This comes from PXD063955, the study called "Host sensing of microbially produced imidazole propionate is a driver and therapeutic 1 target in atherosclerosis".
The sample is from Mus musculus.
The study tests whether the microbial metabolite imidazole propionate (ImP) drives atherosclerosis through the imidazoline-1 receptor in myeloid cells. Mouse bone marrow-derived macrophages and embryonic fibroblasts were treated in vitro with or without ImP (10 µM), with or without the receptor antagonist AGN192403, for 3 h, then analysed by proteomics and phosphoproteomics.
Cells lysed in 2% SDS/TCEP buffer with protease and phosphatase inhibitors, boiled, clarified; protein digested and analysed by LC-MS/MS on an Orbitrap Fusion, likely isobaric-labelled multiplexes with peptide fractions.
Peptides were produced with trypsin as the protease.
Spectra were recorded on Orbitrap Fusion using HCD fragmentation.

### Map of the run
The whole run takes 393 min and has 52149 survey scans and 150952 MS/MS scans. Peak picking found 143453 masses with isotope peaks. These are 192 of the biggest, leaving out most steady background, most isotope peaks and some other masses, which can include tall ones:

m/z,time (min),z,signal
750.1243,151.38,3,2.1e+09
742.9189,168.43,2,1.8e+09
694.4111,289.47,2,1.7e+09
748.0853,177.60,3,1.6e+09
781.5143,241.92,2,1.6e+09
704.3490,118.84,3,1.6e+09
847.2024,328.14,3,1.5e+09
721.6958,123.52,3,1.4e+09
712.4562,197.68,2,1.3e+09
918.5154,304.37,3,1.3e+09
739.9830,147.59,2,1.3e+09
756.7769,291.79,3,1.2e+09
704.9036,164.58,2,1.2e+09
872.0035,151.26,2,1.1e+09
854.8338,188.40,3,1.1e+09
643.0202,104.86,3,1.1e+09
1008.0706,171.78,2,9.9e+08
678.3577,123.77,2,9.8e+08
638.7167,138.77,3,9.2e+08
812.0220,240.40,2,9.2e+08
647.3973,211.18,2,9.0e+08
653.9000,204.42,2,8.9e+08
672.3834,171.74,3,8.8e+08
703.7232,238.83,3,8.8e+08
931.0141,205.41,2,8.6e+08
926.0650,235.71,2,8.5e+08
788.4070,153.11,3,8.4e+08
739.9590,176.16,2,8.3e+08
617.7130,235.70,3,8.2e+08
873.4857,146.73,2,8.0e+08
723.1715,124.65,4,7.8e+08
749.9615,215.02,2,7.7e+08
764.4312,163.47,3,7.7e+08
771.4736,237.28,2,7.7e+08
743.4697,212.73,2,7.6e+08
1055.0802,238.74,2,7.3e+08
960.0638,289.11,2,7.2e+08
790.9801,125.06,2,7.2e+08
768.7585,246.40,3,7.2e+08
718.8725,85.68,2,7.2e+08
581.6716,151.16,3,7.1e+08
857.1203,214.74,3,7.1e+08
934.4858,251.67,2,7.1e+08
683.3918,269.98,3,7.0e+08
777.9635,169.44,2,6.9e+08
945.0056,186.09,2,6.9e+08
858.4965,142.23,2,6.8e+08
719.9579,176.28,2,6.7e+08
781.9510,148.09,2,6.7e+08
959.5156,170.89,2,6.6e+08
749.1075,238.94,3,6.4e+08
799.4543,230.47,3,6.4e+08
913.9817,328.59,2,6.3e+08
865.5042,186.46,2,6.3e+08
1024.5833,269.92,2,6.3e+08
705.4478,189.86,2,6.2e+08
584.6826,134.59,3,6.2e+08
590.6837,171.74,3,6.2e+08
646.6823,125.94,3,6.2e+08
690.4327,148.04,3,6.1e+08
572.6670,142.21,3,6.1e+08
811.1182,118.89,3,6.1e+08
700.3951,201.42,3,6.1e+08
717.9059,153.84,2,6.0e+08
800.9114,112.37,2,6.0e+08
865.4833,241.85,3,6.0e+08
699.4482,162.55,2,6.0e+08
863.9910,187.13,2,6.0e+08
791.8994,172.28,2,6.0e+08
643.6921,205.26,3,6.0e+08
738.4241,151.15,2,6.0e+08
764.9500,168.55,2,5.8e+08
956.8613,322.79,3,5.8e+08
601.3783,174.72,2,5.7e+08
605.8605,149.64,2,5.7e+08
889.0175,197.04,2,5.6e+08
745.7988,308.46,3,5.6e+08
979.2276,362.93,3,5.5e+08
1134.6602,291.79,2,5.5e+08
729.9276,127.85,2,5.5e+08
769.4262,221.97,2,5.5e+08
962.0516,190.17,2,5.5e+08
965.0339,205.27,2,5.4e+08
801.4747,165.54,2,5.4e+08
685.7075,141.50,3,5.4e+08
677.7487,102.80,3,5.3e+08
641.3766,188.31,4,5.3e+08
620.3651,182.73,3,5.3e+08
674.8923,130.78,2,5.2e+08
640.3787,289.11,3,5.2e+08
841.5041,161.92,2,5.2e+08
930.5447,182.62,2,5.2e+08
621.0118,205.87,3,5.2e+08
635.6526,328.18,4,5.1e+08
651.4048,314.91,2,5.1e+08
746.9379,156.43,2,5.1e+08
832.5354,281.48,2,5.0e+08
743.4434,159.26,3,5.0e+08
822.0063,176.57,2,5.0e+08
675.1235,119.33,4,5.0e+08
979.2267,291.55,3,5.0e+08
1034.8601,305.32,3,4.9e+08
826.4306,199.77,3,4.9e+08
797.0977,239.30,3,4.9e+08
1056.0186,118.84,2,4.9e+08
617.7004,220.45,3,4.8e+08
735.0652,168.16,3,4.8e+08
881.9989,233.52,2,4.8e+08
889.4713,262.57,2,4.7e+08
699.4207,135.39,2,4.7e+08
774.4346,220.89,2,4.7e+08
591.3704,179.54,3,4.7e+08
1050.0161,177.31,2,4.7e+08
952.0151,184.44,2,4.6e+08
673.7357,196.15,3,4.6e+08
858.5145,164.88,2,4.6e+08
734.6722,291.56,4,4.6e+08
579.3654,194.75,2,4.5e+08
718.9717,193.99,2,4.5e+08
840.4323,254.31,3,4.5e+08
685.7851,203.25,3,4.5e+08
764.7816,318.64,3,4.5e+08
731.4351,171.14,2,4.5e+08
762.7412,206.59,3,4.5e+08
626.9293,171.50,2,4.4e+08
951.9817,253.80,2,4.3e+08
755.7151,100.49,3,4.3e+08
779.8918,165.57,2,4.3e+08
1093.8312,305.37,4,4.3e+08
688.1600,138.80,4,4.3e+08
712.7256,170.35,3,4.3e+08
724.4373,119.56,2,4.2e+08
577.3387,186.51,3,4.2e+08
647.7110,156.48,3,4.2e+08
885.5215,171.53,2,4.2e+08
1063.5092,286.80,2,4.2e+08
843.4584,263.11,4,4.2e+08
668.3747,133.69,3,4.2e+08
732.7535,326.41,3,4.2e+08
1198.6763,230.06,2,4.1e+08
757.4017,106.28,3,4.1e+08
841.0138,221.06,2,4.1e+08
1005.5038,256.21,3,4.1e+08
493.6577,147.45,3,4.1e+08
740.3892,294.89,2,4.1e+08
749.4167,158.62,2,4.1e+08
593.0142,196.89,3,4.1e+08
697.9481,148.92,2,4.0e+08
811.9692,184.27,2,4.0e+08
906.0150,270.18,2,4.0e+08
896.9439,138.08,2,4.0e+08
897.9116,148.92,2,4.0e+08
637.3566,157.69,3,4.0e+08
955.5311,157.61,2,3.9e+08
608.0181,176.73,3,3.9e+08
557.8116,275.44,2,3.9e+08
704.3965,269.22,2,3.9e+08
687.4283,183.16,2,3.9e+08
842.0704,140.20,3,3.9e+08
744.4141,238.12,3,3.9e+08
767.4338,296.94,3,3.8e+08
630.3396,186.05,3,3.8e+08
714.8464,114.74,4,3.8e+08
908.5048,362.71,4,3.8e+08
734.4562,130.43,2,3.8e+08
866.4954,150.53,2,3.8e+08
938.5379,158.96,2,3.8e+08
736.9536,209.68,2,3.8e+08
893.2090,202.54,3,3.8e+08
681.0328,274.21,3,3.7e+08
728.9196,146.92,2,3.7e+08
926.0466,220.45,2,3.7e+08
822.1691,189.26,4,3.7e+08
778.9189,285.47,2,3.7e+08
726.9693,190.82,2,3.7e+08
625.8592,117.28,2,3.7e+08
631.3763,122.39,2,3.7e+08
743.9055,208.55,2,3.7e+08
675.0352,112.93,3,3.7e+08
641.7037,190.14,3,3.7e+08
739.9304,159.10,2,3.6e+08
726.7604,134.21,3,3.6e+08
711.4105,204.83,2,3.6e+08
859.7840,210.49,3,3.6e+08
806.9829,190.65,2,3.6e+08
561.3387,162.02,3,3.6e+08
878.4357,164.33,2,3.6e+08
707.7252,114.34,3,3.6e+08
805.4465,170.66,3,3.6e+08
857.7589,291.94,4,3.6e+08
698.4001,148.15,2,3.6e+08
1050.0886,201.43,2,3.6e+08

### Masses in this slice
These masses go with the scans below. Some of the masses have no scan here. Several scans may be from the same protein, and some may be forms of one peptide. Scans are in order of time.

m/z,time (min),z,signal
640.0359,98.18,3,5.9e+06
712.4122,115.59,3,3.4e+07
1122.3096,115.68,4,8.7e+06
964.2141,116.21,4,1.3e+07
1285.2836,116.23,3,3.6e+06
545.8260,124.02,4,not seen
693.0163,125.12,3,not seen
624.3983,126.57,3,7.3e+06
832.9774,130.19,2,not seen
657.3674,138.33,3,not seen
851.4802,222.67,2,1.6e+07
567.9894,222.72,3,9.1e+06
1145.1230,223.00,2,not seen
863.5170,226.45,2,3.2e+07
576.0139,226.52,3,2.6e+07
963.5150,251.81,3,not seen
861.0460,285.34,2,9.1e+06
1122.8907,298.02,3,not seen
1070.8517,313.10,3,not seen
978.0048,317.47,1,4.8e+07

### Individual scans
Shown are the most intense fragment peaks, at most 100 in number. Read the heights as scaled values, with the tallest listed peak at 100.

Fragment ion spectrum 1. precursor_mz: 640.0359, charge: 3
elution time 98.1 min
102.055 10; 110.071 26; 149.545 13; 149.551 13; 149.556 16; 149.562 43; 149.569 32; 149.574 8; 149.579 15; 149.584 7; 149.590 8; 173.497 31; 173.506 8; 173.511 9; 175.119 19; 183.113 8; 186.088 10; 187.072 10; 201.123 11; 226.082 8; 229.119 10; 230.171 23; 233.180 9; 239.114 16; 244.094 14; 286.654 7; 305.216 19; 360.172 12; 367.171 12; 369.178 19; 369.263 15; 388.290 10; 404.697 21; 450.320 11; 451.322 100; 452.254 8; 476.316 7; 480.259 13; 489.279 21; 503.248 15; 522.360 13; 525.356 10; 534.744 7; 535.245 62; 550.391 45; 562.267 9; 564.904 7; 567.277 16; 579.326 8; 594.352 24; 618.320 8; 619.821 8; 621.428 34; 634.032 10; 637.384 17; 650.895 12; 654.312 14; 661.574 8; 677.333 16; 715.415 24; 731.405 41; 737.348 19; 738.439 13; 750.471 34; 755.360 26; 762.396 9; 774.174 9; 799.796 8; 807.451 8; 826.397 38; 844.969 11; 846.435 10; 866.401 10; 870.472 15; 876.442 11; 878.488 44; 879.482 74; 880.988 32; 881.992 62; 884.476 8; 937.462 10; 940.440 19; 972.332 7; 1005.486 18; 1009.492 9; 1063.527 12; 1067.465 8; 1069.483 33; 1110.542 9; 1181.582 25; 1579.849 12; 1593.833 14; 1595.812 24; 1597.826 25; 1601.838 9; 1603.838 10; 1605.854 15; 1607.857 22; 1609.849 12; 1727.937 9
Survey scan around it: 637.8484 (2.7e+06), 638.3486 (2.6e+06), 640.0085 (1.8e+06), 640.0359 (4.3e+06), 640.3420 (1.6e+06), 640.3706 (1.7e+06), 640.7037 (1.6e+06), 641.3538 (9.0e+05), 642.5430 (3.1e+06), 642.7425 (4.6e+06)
Putative peptide: [TMTpro]-K[TMTpro]ATYDIEVNTR - 0.90
Ions assigned:
102.055  immonium E
175.119  y1
305.216  cleaved tag
369.263  b1(2+)
489.279  y4
594.352  b5(2+)
618.320  y5
634.032  p-H2O(3+)
650.895  b6(2+)
715.415  b7(2+)
731.405  y6
846.435  y7
1009.492  y8
1110.542  y9
1181.582  y10
Further peaks fit a co-eluting peptide: [TMTpro]-M[Oxidation]DSTANEVEAVK[TMTpro]/3 at m/z 640.01, with y1 451.322, y2 550.391, b2 567.277, y3 621.428, b3 654.312, y4 750.471, b4 755.360, b5 826.397, b6 940.440, b7 1069.483

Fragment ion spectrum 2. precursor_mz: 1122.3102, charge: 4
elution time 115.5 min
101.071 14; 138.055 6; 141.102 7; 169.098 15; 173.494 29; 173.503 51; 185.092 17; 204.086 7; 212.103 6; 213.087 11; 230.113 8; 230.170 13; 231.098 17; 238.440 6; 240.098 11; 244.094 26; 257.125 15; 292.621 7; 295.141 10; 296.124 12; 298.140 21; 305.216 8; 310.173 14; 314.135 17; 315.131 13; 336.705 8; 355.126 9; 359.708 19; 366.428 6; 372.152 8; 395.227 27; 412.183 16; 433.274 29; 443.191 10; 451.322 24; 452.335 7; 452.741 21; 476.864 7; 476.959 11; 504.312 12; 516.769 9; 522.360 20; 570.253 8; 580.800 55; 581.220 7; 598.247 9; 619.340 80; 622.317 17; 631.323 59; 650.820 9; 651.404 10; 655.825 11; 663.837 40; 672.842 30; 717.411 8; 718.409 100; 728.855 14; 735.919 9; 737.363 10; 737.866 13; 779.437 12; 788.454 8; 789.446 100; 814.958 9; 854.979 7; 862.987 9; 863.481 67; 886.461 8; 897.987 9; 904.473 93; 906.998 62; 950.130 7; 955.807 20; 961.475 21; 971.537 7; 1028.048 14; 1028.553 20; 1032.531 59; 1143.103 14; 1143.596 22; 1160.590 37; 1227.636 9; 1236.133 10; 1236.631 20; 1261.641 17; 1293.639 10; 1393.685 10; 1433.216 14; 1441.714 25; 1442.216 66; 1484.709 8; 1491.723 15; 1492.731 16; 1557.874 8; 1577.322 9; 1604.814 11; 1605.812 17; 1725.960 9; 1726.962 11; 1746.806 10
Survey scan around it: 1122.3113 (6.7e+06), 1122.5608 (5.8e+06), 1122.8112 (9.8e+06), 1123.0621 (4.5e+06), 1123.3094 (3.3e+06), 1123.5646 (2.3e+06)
Putative peptide: [TMTpro]-QADVADQQTTELPAENGETENQSPASEEEK[TMTpro]EAK[TMTpro] - 0.99
Ions assigned:
101.071  immonium Q
141.102  internal-PA-CO
169.098  internal-PA
185.092  internal-SP
212.103  internal-QT-H2O
213.087  internal-TE-H2O
230.113  internal-QT
231.098  internal-TE
244.094  internal-DQ
257.125  internal-QQ
298.140  internal-PAE
305.216  cleaved tag
315.131  internal-ADQ
372.152  internal-DQQ
412.183  internal-PAEN
433.274  b1
443.191  internal-ADQQ
451.322  y1
504.312  b2
522.360  y2
598.247  internal-PAENGE
619.340  b3
651.404  y3
718.409  b4
735.919  y7(2+)
779.437  y8(2+)
789.446  b5
814.958  y9(2+)
863.481  y10(2+)
886.461  b6-H2O
897.987  y11-H2O(2+)
904.473  b6
906.998  y11(2+)
961.475  y21(3+)
1028.048  y13(2+)
1028.553  y13(2+) M+1
1032.531  b7
1143.103  y15(2+)
1143.596  y15(2+) M+1
1160.590  b8
1236.133  y17(2+)
1236.631  y17(2+) M+1
1261.641  b9
1433.216  y21-NH3(2+)
1441.714  y21(2+)
1442.216  y21(2+) M+1
1491.723  b11
1492.731  b11 M+1
1557.874  y8
1604.814  b12
1605.812  b12 M+1
1725.960  y10
1726.962  y10 M+1

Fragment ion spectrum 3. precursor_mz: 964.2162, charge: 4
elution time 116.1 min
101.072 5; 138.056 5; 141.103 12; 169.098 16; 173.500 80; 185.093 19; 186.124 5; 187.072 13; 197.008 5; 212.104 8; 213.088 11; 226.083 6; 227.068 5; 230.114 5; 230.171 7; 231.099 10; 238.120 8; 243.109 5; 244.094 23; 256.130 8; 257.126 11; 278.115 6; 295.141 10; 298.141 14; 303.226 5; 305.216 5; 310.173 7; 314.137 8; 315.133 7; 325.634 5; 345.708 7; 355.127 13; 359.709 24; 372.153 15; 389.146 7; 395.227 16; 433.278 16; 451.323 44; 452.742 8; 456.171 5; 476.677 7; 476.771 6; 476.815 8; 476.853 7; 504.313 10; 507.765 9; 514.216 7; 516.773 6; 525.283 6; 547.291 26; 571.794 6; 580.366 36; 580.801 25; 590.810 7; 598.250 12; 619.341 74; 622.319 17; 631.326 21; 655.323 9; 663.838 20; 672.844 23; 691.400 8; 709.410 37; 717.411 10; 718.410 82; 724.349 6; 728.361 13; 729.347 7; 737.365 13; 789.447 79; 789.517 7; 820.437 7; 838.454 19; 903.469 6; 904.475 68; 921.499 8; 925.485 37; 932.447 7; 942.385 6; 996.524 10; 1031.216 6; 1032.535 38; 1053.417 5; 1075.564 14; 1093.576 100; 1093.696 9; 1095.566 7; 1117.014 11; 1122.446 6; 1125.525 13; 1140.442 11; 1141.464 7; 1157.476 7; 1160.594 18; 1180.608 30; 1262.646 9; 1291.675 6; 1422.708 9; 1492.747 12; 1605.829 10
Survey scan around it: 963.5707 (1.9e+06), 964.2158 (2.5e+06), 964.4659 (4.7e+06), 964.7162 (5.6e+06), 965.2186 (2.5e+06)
Compared with scan 2, this peptide measures about 632.38 Da lighter. Shared peaks include that scan's b2, b3, b4, b5, b6, b7, b8 and y1. Shifted by that mass, divided by the ion's charge: scan 2's y8 to 925.485 (y5 here), y10 to 1093.576 (y7 here), y10(2+) to 547.291 (y7(2+) here), y11(2+) to 590.810 (y8(2+) here), y21(2+) to 1125.525 (y18(2+) here).
Putative peptide: [TMTpro]-QADVADQQTTELPAENGETENQSPASEEEK[TMTpro] - 0.99
Ions assigned:
101.072  immonium Q
141.103  internal-PA-CO
169.098  internal-PA
185.093  internal-SP
187.072  internal-AD
212.104  internal-QT-H2O
213.088  internal-TE-H2O
230.114  internal-QT
231.099  internal-TE
238.120  internal-SPA-H2O
243.109  internal-NQ
244.094  internal-DQ
256.130  internal-SPA
257.126  internal-QQ
298.141  internal-PAE
305.216  cleaved tag
315.133  internal-ADQ
372.153  internal-DQQ
433.278  b1
451.323  y1
504.313  b2
514.216  internal-PASEE
547.291  y7(2+)
580.366  y2
590.810  y8(2+)
598.250  internal-PAENGE
619.341  b3
691.400  y3-H2O
709.410  y3
718.410  b4
789.447  b5
820.437  y4-H2O
838.454  y4
904.475  b6
925.485  y5
996.524  y6
1032.535  b7
1075.564  y7-H2O
1093.576  y7
1117.014  y18-NH3(2+)
1125.525  y18(2+)
1160.594  b8
1180.608  y8
1422.708  y10

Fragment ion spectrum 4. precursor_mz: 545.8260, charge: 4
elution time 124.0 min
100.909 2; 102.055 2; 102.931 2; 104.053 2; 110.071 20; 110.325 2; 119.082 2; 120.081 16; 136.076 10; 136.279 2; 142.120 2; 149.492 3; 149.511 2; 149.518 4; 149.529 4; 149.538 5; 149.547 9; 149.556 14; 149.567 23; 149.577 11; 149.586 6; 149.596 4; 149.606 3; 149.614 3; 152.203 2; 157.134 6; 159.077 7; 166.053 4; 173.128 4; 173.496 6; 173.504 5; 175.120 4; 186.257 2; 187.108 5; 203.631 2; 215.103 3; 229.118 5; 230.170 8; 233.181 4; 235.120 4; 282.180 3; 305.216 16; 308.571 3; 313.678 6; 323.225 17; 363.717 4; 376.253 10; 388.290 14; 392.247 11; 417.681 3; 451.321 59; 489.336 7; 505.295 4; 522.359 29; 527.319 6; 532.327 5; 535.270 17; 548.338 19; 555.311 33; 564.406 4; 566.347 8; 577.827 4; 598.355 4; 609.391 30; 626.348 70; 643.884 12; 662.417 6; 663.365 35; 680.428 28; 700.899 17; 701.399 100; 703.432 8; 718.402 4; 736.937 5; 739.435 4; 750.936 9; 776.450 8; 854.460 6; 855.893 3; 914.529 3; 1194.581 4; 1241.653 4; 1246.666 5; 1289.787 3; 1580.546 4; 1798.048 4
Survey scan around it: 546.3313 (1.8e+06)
Putative peptide: [TMTpro]-SYALDK[TMTpro]DVASAK[TMTpro] - 0.99
Ions assigned:
136.076  immonium Y
159.077  internal-AS
187.108  internal-DV-CO
215.103  internal-DV
229.118  internal-LD
305.216  cleaved tag
392.247  b1
451.321  y1
522.359  y2
527.319  a2
548.338  internal-DK[TMTpro]
555.311  b2
598.355  a3
609.391  y3
626.348  b3
643.884  b6(2+)
662.417  y4-H2O
663.365  internal-DK[TMTpro]D
680.428  y4
701.399  b7(2+)
739.435  b4
750.936  b8(2+)
776.450  internal-LDK[TMTpro]D
854.460  b5

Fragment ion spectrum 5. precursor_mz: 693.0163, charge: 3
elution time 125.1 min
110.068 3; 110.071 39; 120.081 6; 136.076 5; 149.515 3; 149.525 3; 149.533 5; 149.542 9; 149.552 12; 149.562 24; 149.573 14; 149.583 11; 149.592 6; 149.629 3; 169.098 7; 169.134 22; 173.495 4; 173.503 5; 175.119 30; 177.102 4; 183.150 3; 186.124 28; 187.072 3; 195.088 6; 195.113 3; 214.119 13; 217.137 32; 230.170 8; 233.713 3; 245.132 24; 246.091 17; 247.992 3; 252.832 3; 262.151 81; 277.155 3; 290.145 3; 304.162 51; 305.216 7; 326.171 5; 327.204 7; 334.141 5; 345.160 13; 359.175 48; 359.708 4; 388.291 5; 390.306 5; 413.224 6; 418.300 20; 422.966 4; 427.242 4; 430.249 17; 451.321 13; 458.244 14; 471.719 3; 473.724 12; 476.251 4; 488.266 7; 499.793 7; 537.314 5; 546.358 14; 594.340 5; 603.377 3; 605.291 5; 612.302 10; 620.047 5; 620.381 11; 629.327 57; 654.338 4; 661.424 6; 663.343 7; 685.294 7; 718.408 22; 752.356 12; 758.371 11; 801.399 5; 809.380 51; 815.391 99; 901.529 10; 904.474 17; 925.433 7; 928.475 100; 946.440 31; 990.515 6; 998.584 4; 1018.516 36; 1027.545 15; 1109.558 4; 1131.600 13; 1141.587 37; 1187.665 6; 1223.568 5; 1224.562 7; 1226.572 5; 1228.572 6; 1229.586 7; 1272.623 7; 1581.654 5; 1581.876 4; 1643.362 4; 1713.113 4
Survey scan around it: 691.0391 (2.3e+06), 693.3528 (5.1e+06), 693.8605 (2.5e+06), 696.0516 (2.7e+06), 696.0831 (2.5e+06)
Putative peptide: [TMTpro]-LQGDANNLHGFEVDSR isolated at M+1 - 0.90
Ions assigned:
110.071  immonium H
120.081  immonium F
175.119  y1
262.151  y2
305.216  cleaved tag
334.141  internal-GFE
390.306  a1
418.300  b1
473.724  y8(2+)
476.251  y4
546.358  b2
603.377  b3
605.291  y5
654.338  b10-NH3(2+)
718.408  b4
752.356  y6
809.380  y7
946.440  y8

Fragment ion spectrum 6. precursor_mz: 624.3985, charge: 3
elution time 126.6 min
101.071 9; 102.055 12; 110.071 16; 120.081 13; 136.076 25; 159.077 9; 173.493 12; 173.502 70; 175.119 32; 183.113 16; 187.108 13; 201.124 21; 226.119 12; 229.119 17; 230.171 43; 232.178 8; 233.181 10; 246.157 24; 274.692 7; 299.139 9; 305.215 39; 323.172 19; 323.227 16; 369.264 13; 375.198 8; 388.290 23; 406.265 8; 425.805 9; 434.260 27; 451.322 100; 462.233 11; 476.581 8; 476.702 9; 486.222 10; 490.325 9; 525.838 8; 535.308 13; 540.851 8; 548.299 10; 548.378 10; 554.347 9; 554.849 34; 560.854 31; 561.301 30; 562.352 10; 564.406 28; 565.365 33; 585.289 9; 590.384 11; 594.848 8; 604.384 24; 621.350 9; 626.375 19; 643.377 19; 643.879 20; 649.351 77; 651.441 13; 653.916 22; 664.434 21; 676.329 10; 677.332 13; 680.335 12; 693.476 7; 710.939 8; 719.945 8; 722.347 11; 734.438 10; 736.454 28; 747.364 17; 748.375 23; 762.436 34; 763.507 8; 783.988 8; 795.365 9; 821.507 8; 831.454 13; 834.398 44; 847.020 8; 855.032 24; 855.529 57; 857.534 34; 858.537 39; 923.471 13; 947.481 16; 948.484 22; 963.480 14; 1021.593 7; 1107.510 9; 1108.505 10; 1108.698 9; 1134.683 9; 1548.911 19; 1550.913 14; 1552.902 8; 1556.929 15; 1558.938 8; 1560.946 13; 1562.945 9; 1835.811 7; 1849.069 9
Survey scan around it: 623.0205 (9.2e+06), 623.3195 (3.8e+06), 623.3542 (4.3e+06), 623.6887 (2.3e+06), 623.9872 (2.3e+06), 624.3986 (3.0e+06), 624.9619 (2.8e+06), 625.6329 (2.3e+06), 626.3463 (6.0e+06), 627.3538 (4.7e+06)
Putative peptide: [TMTpro]-K[TMTpro]LEEVVNK[TMTpro] - 0.99
Ions assigned:
102.055  immonium E
305.215  cleaved tag
369.264  b1(2+)
425.805  b2(2+)
451.322  y1
490.325  b3(2+)
554.849  b4(2+)
565.365  y2
604.384  b5(2+)
653.916  b6(2+)
664.434  y3
710.939  b7(2+)
763.507  y4
1021.593  y6
1108.698  b4
1134.683  y7

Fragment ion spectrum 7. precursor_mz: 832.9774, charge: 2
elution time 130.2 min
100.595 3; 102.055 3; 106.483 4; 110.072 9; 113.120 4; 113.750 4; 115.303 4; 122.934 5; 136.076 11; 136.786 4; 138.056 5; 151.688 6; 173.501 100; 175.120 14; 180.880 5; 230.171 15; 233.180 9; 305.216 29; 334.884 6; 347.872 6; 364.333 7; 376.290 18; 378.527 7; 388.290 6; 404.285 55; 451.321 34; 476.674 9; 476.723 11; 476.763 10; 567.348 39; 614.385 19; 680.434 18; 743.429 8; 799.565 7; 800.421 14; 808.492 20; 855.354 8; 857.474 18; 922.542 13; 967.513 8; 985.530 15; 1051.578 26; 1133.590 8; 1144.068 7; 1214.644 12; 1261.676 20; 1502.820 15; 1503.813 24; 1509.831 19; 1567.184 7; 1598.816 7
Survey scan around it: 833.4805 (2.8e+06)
Putative peptide: [TMTpro]-VYLQNEYK[TMTpro] - 0.99
Ions assigned:
102.055  immonium E
136.076  immonium Y
305.216  cleaved tag
376.290  a1
404.285  b1
451.321  y1
567.348  b2
614.385  y2
680.434  b3
743.429  y3
808.492  b4
857.474  y4
922.542  b5
967.513  y5-H2O
985.530  y5
1051.578  b6
1214.644  b7
1261.676  y7

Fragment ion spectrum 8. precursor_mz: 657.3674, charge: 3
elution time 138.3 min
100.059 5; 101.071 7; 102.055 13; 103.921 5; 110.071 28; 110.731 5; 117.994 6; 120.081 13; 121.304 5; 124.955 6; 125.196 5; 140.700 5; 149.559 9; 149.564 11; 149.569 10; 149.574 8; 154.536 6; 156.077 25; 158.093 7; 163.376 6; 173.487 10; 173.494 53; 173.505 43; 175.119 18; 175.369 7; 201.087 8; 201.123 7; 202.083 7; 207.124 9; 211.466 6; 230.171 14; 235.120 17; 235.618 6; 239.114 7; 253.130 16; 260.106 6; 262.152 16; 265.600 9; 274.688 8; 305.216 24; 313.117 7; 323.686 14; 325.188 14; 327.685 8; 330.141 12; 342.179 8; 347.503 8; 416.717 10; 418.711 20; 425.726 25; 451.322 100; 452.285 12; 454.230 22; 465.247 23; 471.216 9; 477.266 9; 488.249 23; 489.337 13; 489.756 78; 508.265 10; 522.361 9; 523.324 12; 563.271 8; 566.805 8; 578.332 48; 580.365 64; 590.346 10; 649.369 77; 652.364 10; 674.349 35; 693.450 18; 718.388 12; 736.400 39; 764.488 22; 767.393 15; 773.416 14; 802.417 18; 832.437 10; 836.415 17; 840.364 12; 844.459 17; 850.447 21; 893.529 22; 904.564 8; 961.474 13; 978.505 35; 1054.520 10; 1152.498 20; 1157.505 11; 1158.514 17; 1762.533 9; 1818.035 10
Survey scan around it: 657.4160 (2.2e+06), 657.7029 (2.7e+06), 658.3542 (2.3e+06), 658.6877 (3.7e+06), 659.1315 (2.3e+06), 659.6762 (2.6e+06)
Putative peptide: [TMTpro]-C[Carbamidomethyl]IASNQVEALEK[TMTpro] - 0.99
Ions assigned:
101.071  immonium Q
102.055  immonium E
305.216  cleaved tag
330.141  internal-SNQ
342.179  internal-NQV
451.322  y1
465.247  b1
578.332  b2
580.365  y2
649.369  b3
652.364  y9-H2O(2+)
693.450  y3
718.388  b4-H2O
736.400  b4
764.488  y4
832.437  b5-H2O
850.447  b5
893.529  y5
961.474  b6-NH3
978.505  b6
Further peaks fit a co-eluting peptide: [TMTpro]-FAEDSAEAAVSVPESR/3 at m/z 657.00, with y1 175.119, y2 262.152, y4 488.249, b2 523.324, y6 674.349, b4 767.393, y7 773.416, y8 844.459

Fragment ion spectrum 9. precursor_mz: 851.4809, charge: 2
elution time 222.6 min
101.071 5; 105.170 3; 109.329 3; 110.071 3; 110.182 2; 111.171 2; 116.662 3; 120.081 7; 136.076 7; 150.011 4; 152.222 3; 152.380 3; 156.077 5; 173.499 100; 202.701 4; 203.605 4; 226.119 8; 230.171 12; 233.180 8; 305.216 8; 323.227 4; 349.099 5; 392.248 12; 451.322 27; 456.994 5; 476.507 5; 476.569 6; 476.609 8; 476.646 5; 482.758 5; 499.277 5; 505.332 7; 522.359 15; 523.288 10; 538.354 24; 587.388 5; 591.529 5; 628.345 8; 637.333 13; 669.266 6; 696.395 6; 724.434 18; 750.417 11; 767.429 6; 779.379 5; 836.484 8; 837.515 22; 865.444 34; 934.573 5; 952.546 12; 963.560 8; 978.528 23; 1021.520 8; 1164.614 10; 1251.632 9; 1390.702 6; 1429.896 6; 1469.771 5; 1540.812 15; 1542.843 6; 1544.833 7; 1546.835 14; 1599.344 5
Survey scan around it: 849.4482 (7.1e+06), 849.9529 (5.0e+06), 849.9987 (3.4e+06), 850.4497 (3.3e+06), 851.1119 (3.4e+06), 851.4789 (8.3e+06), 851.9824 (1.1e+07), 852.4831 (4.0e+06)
Putative peptide: [TMTpro]-SMNIDLWSK[TMTpro] - 0.99
Ions assigned:
305.216  cleaved tag
392.248  b1
451.322  y1
523.288  b2
538.354  y2
637.333  b3
724.434  y3
750.417  b4
837.515  y4
865.444  b5
952.546  y5
978.528  b6
1164.614  b7
1251.632  b8

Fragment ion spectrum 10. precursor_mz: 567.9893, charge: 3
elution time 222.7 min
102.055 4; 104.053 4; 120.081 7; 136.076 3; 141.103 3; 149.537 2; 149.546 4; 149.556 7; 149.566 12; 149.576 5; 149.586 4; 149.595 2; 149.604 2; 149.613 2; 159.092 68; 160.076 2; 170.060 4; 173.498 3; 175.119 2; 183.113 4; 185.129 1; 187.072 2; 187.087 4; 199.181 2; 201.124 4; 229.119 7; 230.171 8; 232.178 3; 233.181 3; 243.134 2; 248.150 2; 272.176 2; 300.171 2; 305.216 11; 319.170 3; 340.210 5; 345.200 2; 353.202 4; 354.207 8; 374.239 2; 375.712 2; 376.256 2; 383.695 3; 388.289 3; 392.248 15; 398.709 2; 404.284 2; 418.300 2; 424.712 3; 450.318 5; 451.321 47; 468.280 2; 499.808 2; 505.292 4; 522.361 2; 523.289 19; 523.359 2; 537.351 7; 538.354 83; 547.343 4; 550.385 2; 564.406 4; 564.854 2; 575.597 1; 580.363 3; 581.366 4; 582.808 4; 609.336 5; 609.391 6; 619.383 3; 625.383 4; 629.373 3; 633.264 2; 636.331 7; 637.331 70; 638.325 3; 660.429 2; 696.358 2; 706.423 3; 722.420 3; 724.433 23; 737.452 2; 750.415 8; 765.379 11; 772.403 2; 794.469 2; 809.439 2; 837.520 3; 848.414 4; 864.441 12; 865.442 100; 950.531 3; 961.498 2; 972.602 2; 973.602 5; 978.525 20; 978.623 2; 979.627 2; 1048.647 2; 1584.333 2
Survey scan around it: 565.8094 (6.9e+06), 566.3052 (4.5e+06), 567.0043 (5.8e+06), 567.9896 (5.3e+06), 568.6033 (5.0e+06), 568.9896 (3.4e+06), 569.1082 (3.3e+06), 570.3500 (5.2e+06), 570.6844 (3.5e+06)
Same neutral mass as scan 9, in a different charge state and at about the same time. The peaks in common include scan 9's b3, b4, b5, b6, y1, y2, y3 and y4.
Putative peptide: [TMTpro]-SMNIDLWSK[TMTpro] - 0.99
Ions assigned:
104.053  immonium M
159.092  immonium W
201.124  internal-ID-CO
229.119  internal-ID
272.176  internal-LW-CO
300.171  internal-LW
305.216  cleaved tag
354.207  y3-NH3(2+)
392.248  b1
451.321  y1
523.289  b2
538.354  y2
609.336  a3
637.331  b3
706.423  y3-H2O
722.420  a4
724.433  y3
750.415  b4
837.520  y4
848.414  b5-NH3
865.442  b5
950.531  a6
961.498  b6-NH3
978.525  b6

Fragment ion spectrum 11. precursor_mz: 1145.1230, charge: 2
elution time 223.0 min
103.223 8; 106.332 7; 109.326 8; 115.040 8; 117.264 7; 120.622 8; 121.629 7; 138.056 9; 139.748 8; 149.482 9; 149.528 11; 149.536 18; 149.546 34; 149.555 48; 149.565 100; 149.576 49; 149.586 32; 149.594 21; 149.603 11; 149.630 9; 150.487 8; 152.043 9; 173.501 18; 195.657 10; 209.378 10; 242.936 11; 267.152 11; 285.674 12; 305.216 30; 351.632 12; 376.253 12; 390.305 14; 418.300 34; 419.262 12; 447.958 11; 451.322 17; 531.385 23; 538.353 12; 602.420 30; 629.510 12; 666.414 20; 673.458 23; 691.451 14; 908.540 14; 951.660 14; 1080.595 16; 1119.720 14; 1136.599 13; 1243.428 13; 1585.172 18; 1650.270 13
Putative peptide: [TMTpro]-LIAAYC[Carbamidomethyl]NVGDIEGASK[TMTpro] - 0.99
Ions assigned:
305.216  cleaved tag
390.305  a1
418.300  b1
451.322  y1
531.385  b2
538.353  y2
602.420  b3
666.414  y4
673.458  b4
908.540  y6
1080.595  y8

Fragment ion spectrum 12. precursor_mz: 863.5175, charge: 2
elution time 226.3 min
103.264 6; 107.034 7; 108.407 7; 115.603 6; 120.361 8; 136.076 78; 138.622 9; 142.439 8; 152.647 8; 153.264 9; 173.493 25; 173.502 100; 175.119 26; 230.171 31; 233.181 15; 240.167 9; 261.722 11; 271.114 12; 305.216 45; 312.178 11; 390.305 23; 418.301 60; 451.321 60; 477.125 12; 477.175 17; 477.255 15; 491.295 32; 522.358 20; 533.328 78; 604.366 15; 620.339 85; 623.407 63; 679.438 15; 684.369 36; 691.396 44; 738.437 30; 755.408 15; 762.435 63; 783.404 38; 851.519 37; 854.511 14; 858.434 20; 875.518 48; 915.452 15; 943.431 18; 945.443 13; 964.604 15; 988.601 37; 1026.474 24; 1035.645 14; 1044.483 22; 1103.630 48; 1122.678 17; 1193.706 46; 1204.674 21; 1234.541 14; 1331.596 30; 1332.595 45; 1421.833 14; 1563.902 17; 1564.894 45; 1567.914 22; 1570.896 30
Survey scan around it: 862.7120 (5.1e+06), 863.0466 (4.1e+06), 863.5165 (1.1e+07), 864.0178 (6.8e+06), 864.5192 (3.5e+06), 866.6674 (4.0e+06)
Putative peptide: [TMTpro]-LDASAILDTAK[TMTpro] - 0.99
Ions assigned:
305.216  cleaved tag
390.305  a1
418.301  b1
451.321  y1
522.358  y2
533.328  b2
604.366  b3
623.407  y3
691.396  b4
738.437  y4
762.435  b5
851.519  y5
854.511  p-H2O(2+)
875.518  b6
964.604  y6
988.601  b7
1035.645  y7
1103.630  b8
1122.678  y8
1193.706  y9
1204.674  b9

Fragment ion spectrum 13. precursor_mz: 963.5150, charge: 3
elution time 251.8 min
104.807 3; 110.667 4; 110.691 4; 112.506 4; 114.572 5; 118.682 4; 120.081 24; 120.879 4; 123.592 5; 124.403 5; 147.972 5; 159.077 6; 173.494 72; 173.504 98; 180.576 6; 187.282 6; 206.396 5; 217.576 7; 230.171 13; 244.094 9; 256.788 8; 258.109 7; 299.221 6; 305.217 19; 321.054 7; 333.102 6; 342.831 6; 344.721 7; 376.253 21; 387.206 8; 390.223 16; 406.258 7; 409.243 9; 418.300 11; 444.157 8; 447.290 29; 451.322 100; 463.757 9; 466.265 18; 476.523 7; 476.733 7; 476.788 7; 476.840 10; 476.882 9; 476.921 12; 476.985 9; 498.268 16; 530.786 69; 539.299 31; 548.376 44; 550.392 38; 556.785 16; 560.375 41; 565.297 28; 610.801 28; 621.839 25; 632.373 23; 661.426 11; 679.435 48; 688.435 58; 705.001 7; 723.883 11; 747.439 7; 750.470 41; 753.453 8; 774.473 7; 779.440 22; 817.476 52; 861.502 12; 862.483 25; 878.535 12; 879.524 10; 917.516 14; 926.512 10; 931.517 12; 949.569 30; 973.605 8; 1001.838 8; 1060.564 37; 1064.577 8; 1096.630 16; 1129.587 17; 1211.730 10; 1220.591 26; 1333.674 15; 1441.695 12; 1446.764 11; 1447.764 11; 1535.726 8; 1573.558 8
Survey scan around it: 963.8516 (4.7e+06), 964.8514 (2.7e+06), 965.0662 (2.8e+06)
Putative peptide: [TMTpro]-AALQENEC[Carbamidomethyl]LLASSTFAQAEVK[TMTpro] - 0.99
Ions assigned:
120.081  immonium F
305.217  cleaved tag
376.253  b1
387.206  internal-C[Carbamidomethyl]LL
447.290  b2
451.322  y1
550.392  y2
560.375  b3
661.426  y3-H2O
679.435  y3
688.435  b4
750.470  y4
817.476  b5
861.502  y5-NH3
878.535  y5
931.517  b6
949.569  y6
1060.564  b7
1096.630  y7
1220.591  b8
1333.674  b9
1446.764  b10
1447.764  b10 M+1

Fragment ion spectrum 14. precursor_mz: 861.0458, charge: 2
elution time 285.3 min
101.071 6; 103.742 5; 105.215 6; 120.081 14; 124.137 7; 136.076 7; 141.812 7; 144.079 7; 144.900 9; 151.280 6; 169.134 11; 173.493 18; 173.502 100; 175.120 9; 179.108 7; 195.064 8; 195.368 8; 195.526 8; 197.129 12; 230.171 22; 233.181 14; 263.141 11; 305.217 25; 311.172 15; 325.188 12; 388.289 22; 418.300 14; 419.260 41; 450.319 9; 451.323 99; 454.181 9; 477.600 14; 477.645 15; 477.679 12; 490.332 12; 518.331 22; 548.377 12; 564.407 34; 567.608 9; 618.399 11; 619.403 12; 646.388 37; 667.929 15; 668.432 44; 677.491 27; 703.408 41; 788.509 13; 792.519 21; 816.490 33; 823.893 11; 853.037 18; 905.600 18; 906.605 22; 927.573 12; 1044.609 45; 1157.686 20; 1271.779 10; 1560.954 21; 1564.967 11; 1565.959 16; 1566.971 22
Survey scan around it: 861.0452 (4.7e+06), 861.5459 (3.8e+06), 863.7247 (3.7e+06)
Putative peptide: [TMTpro]-NVQGIIDILK[TMTpro] - 0.99
Ions assigned:
101.071  immonium Q
305.217  cleaved tag
419.260  b1
451.323  y1
490.332  a2
518.331  b2
564.407  y2
618.399  a3
646.388  b3
677.491  y3
703.408  b4
792.519  y4
816.490  b5
905.600  y5
1044.609  b7
1157.686  b8

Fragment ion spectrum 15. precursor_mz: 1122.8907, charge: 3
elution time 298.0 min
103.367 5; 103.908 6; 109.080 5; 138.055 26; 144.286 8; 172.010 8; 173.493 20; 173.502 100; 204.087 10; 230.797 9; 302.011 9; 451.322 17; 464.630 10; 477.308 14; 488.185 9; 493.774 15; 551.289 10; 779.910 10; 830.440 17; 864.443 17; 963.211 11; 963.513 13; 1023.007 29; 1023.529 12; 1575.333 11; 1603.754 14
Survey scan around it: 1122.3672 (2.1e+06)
Putative peptide: [TMTpro]-TSNQEVPFDVPELWFGDDRPSLSPSSR - 0.60; or something else - 0.40
Ions assigned:
493.774  y9(2+)
551.289  y10(2+)
830.440  y8
864.443  b5
963.513  b6
1023.007  y18(2+)

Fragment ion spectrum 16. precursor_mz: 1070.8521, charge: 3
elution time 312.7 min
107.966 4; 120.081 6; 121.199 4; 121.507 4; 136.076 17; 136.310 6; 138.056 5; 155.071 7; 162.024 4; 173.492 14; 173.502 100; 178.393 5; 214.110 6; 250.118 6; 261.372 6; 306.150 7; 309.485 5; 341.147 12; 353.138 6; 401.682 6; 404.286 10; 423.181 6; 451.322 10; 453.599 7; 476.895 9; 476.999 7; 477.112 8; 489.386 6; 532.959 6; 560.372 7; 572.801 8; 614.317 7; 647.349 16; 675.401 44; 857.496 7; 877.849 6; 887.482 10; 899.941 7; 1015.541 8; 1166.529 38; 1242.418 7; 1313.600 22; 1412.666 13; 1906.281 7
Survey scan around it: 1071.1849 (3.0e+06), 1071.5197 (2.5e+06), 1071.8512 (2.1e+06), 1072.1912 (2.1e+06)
Putative peptide: [TMTpro]-VGVDPDQETYINYVFPC[Carbamidomethyl]FDSAQSVR - 0.90
Ions assigned:
120.081  immonium F
136.076  immonium Y
341.147  internal-PDQ
404.286  b1
560.372  b3
647.349  y6
675.401  b4
887.482  b6
1015.541  b7
1166.529  y10
1313.600  y11
1412.666  y12

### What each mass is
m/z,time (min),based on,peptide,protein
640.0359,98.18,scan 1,[TMTpro]-K[TMTpro]ATYDIEVNTR,Flot1
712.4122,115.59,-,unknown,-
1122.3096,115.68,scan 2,[TMTpro]-QADVADQQTTELPAENGETENQSPASEEEK[TMTpro]EAK[TMTpro],Hmgn1
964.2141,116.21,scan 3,[TMTpro]-QADVADQQTTELPAENGETENQSPASEEEK[TMTpro],Hmgn1
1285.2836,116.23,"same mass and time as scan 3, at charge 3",[TMTpro]-QADVADQQTTELPAENGETENQSPASEEEK[TMTpro],Hmgn1
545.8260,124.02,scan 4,[TMTpro]-SYALDK[TMTpro]DVASAK[TMTpro],Lrpprc
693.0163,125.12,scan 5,[TMTpro]-LQGDANNLHGFEVDSR isolated at M+1,Polr2h
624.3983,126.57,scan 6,[TMTpro]-K[TMTpro]LEEVVNK[TMTpro],Zc3h15
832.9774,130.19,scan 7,[TMTpro]-VYLQNEYK[TMTpro],Lrpprc
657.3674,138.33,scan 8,[TMTpro]-C[Carbamidomethyl]IASNQVEALEK[TMTpro],Lrpprc
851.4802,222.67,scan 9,[TMTpro]-SMNIDLWSK[TMTpro],Lrpprc
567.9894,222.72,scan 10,[TMTpro]-SMNIDLWSK[TMTpro],Lrpprc
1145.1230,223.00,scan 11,[TMTpro]-LIAAYC[Carbamidomethyl]NVGDIEGASK[TMTpro],Lrpprc
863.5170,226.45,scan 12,[TMTpro]-LDASAILDTAK[TMTpro],Lrpprc
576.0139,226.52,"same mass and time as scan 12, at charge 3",[TMTpro]-LDASAILDTAK[TMTpro],Lrpprc
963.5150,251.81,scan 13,[TMTpro]-AALQENEC[Carbamidomethyl]LLASSTFAQAEVK[TMTpro],Lrpprc
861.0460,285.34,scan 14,[TMTpro]-NVQGIIDILK[TMTpro],Lrpprc
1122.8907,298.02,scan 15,[TMTpro]-TSNQEVPFDVPELWFGDDRPSLSPSSR (uncertain),"Lrpprc, if the peptide is right"
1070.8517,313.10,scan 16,[TMTpro]-VGVDPDQETYINYVFPC[Carbamidomethyl]FDSAQSVR,Lrpprc
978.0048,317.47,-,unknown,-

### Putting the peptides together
- Scans 2 and 3: 2 peptides of Non-histone chromosomal protein HMG-14 (Hmgn1, P18608). These scans cover residues 62-94 of its 96 residues.
- Scans 4, 7, 8, 9, 10, 11, 12, 13, 14 and 16: 9 peptides of Leucine-rich PPR motif-containing protein, mitochondrial (Lrpprc, Q6PB66). These scans cover residues 170-177, 202-217, 453-462, 467-512, 550-558, 739-749, 929-940 and 1325-1336 of its 1392 residues. Scan 15 may belong here too.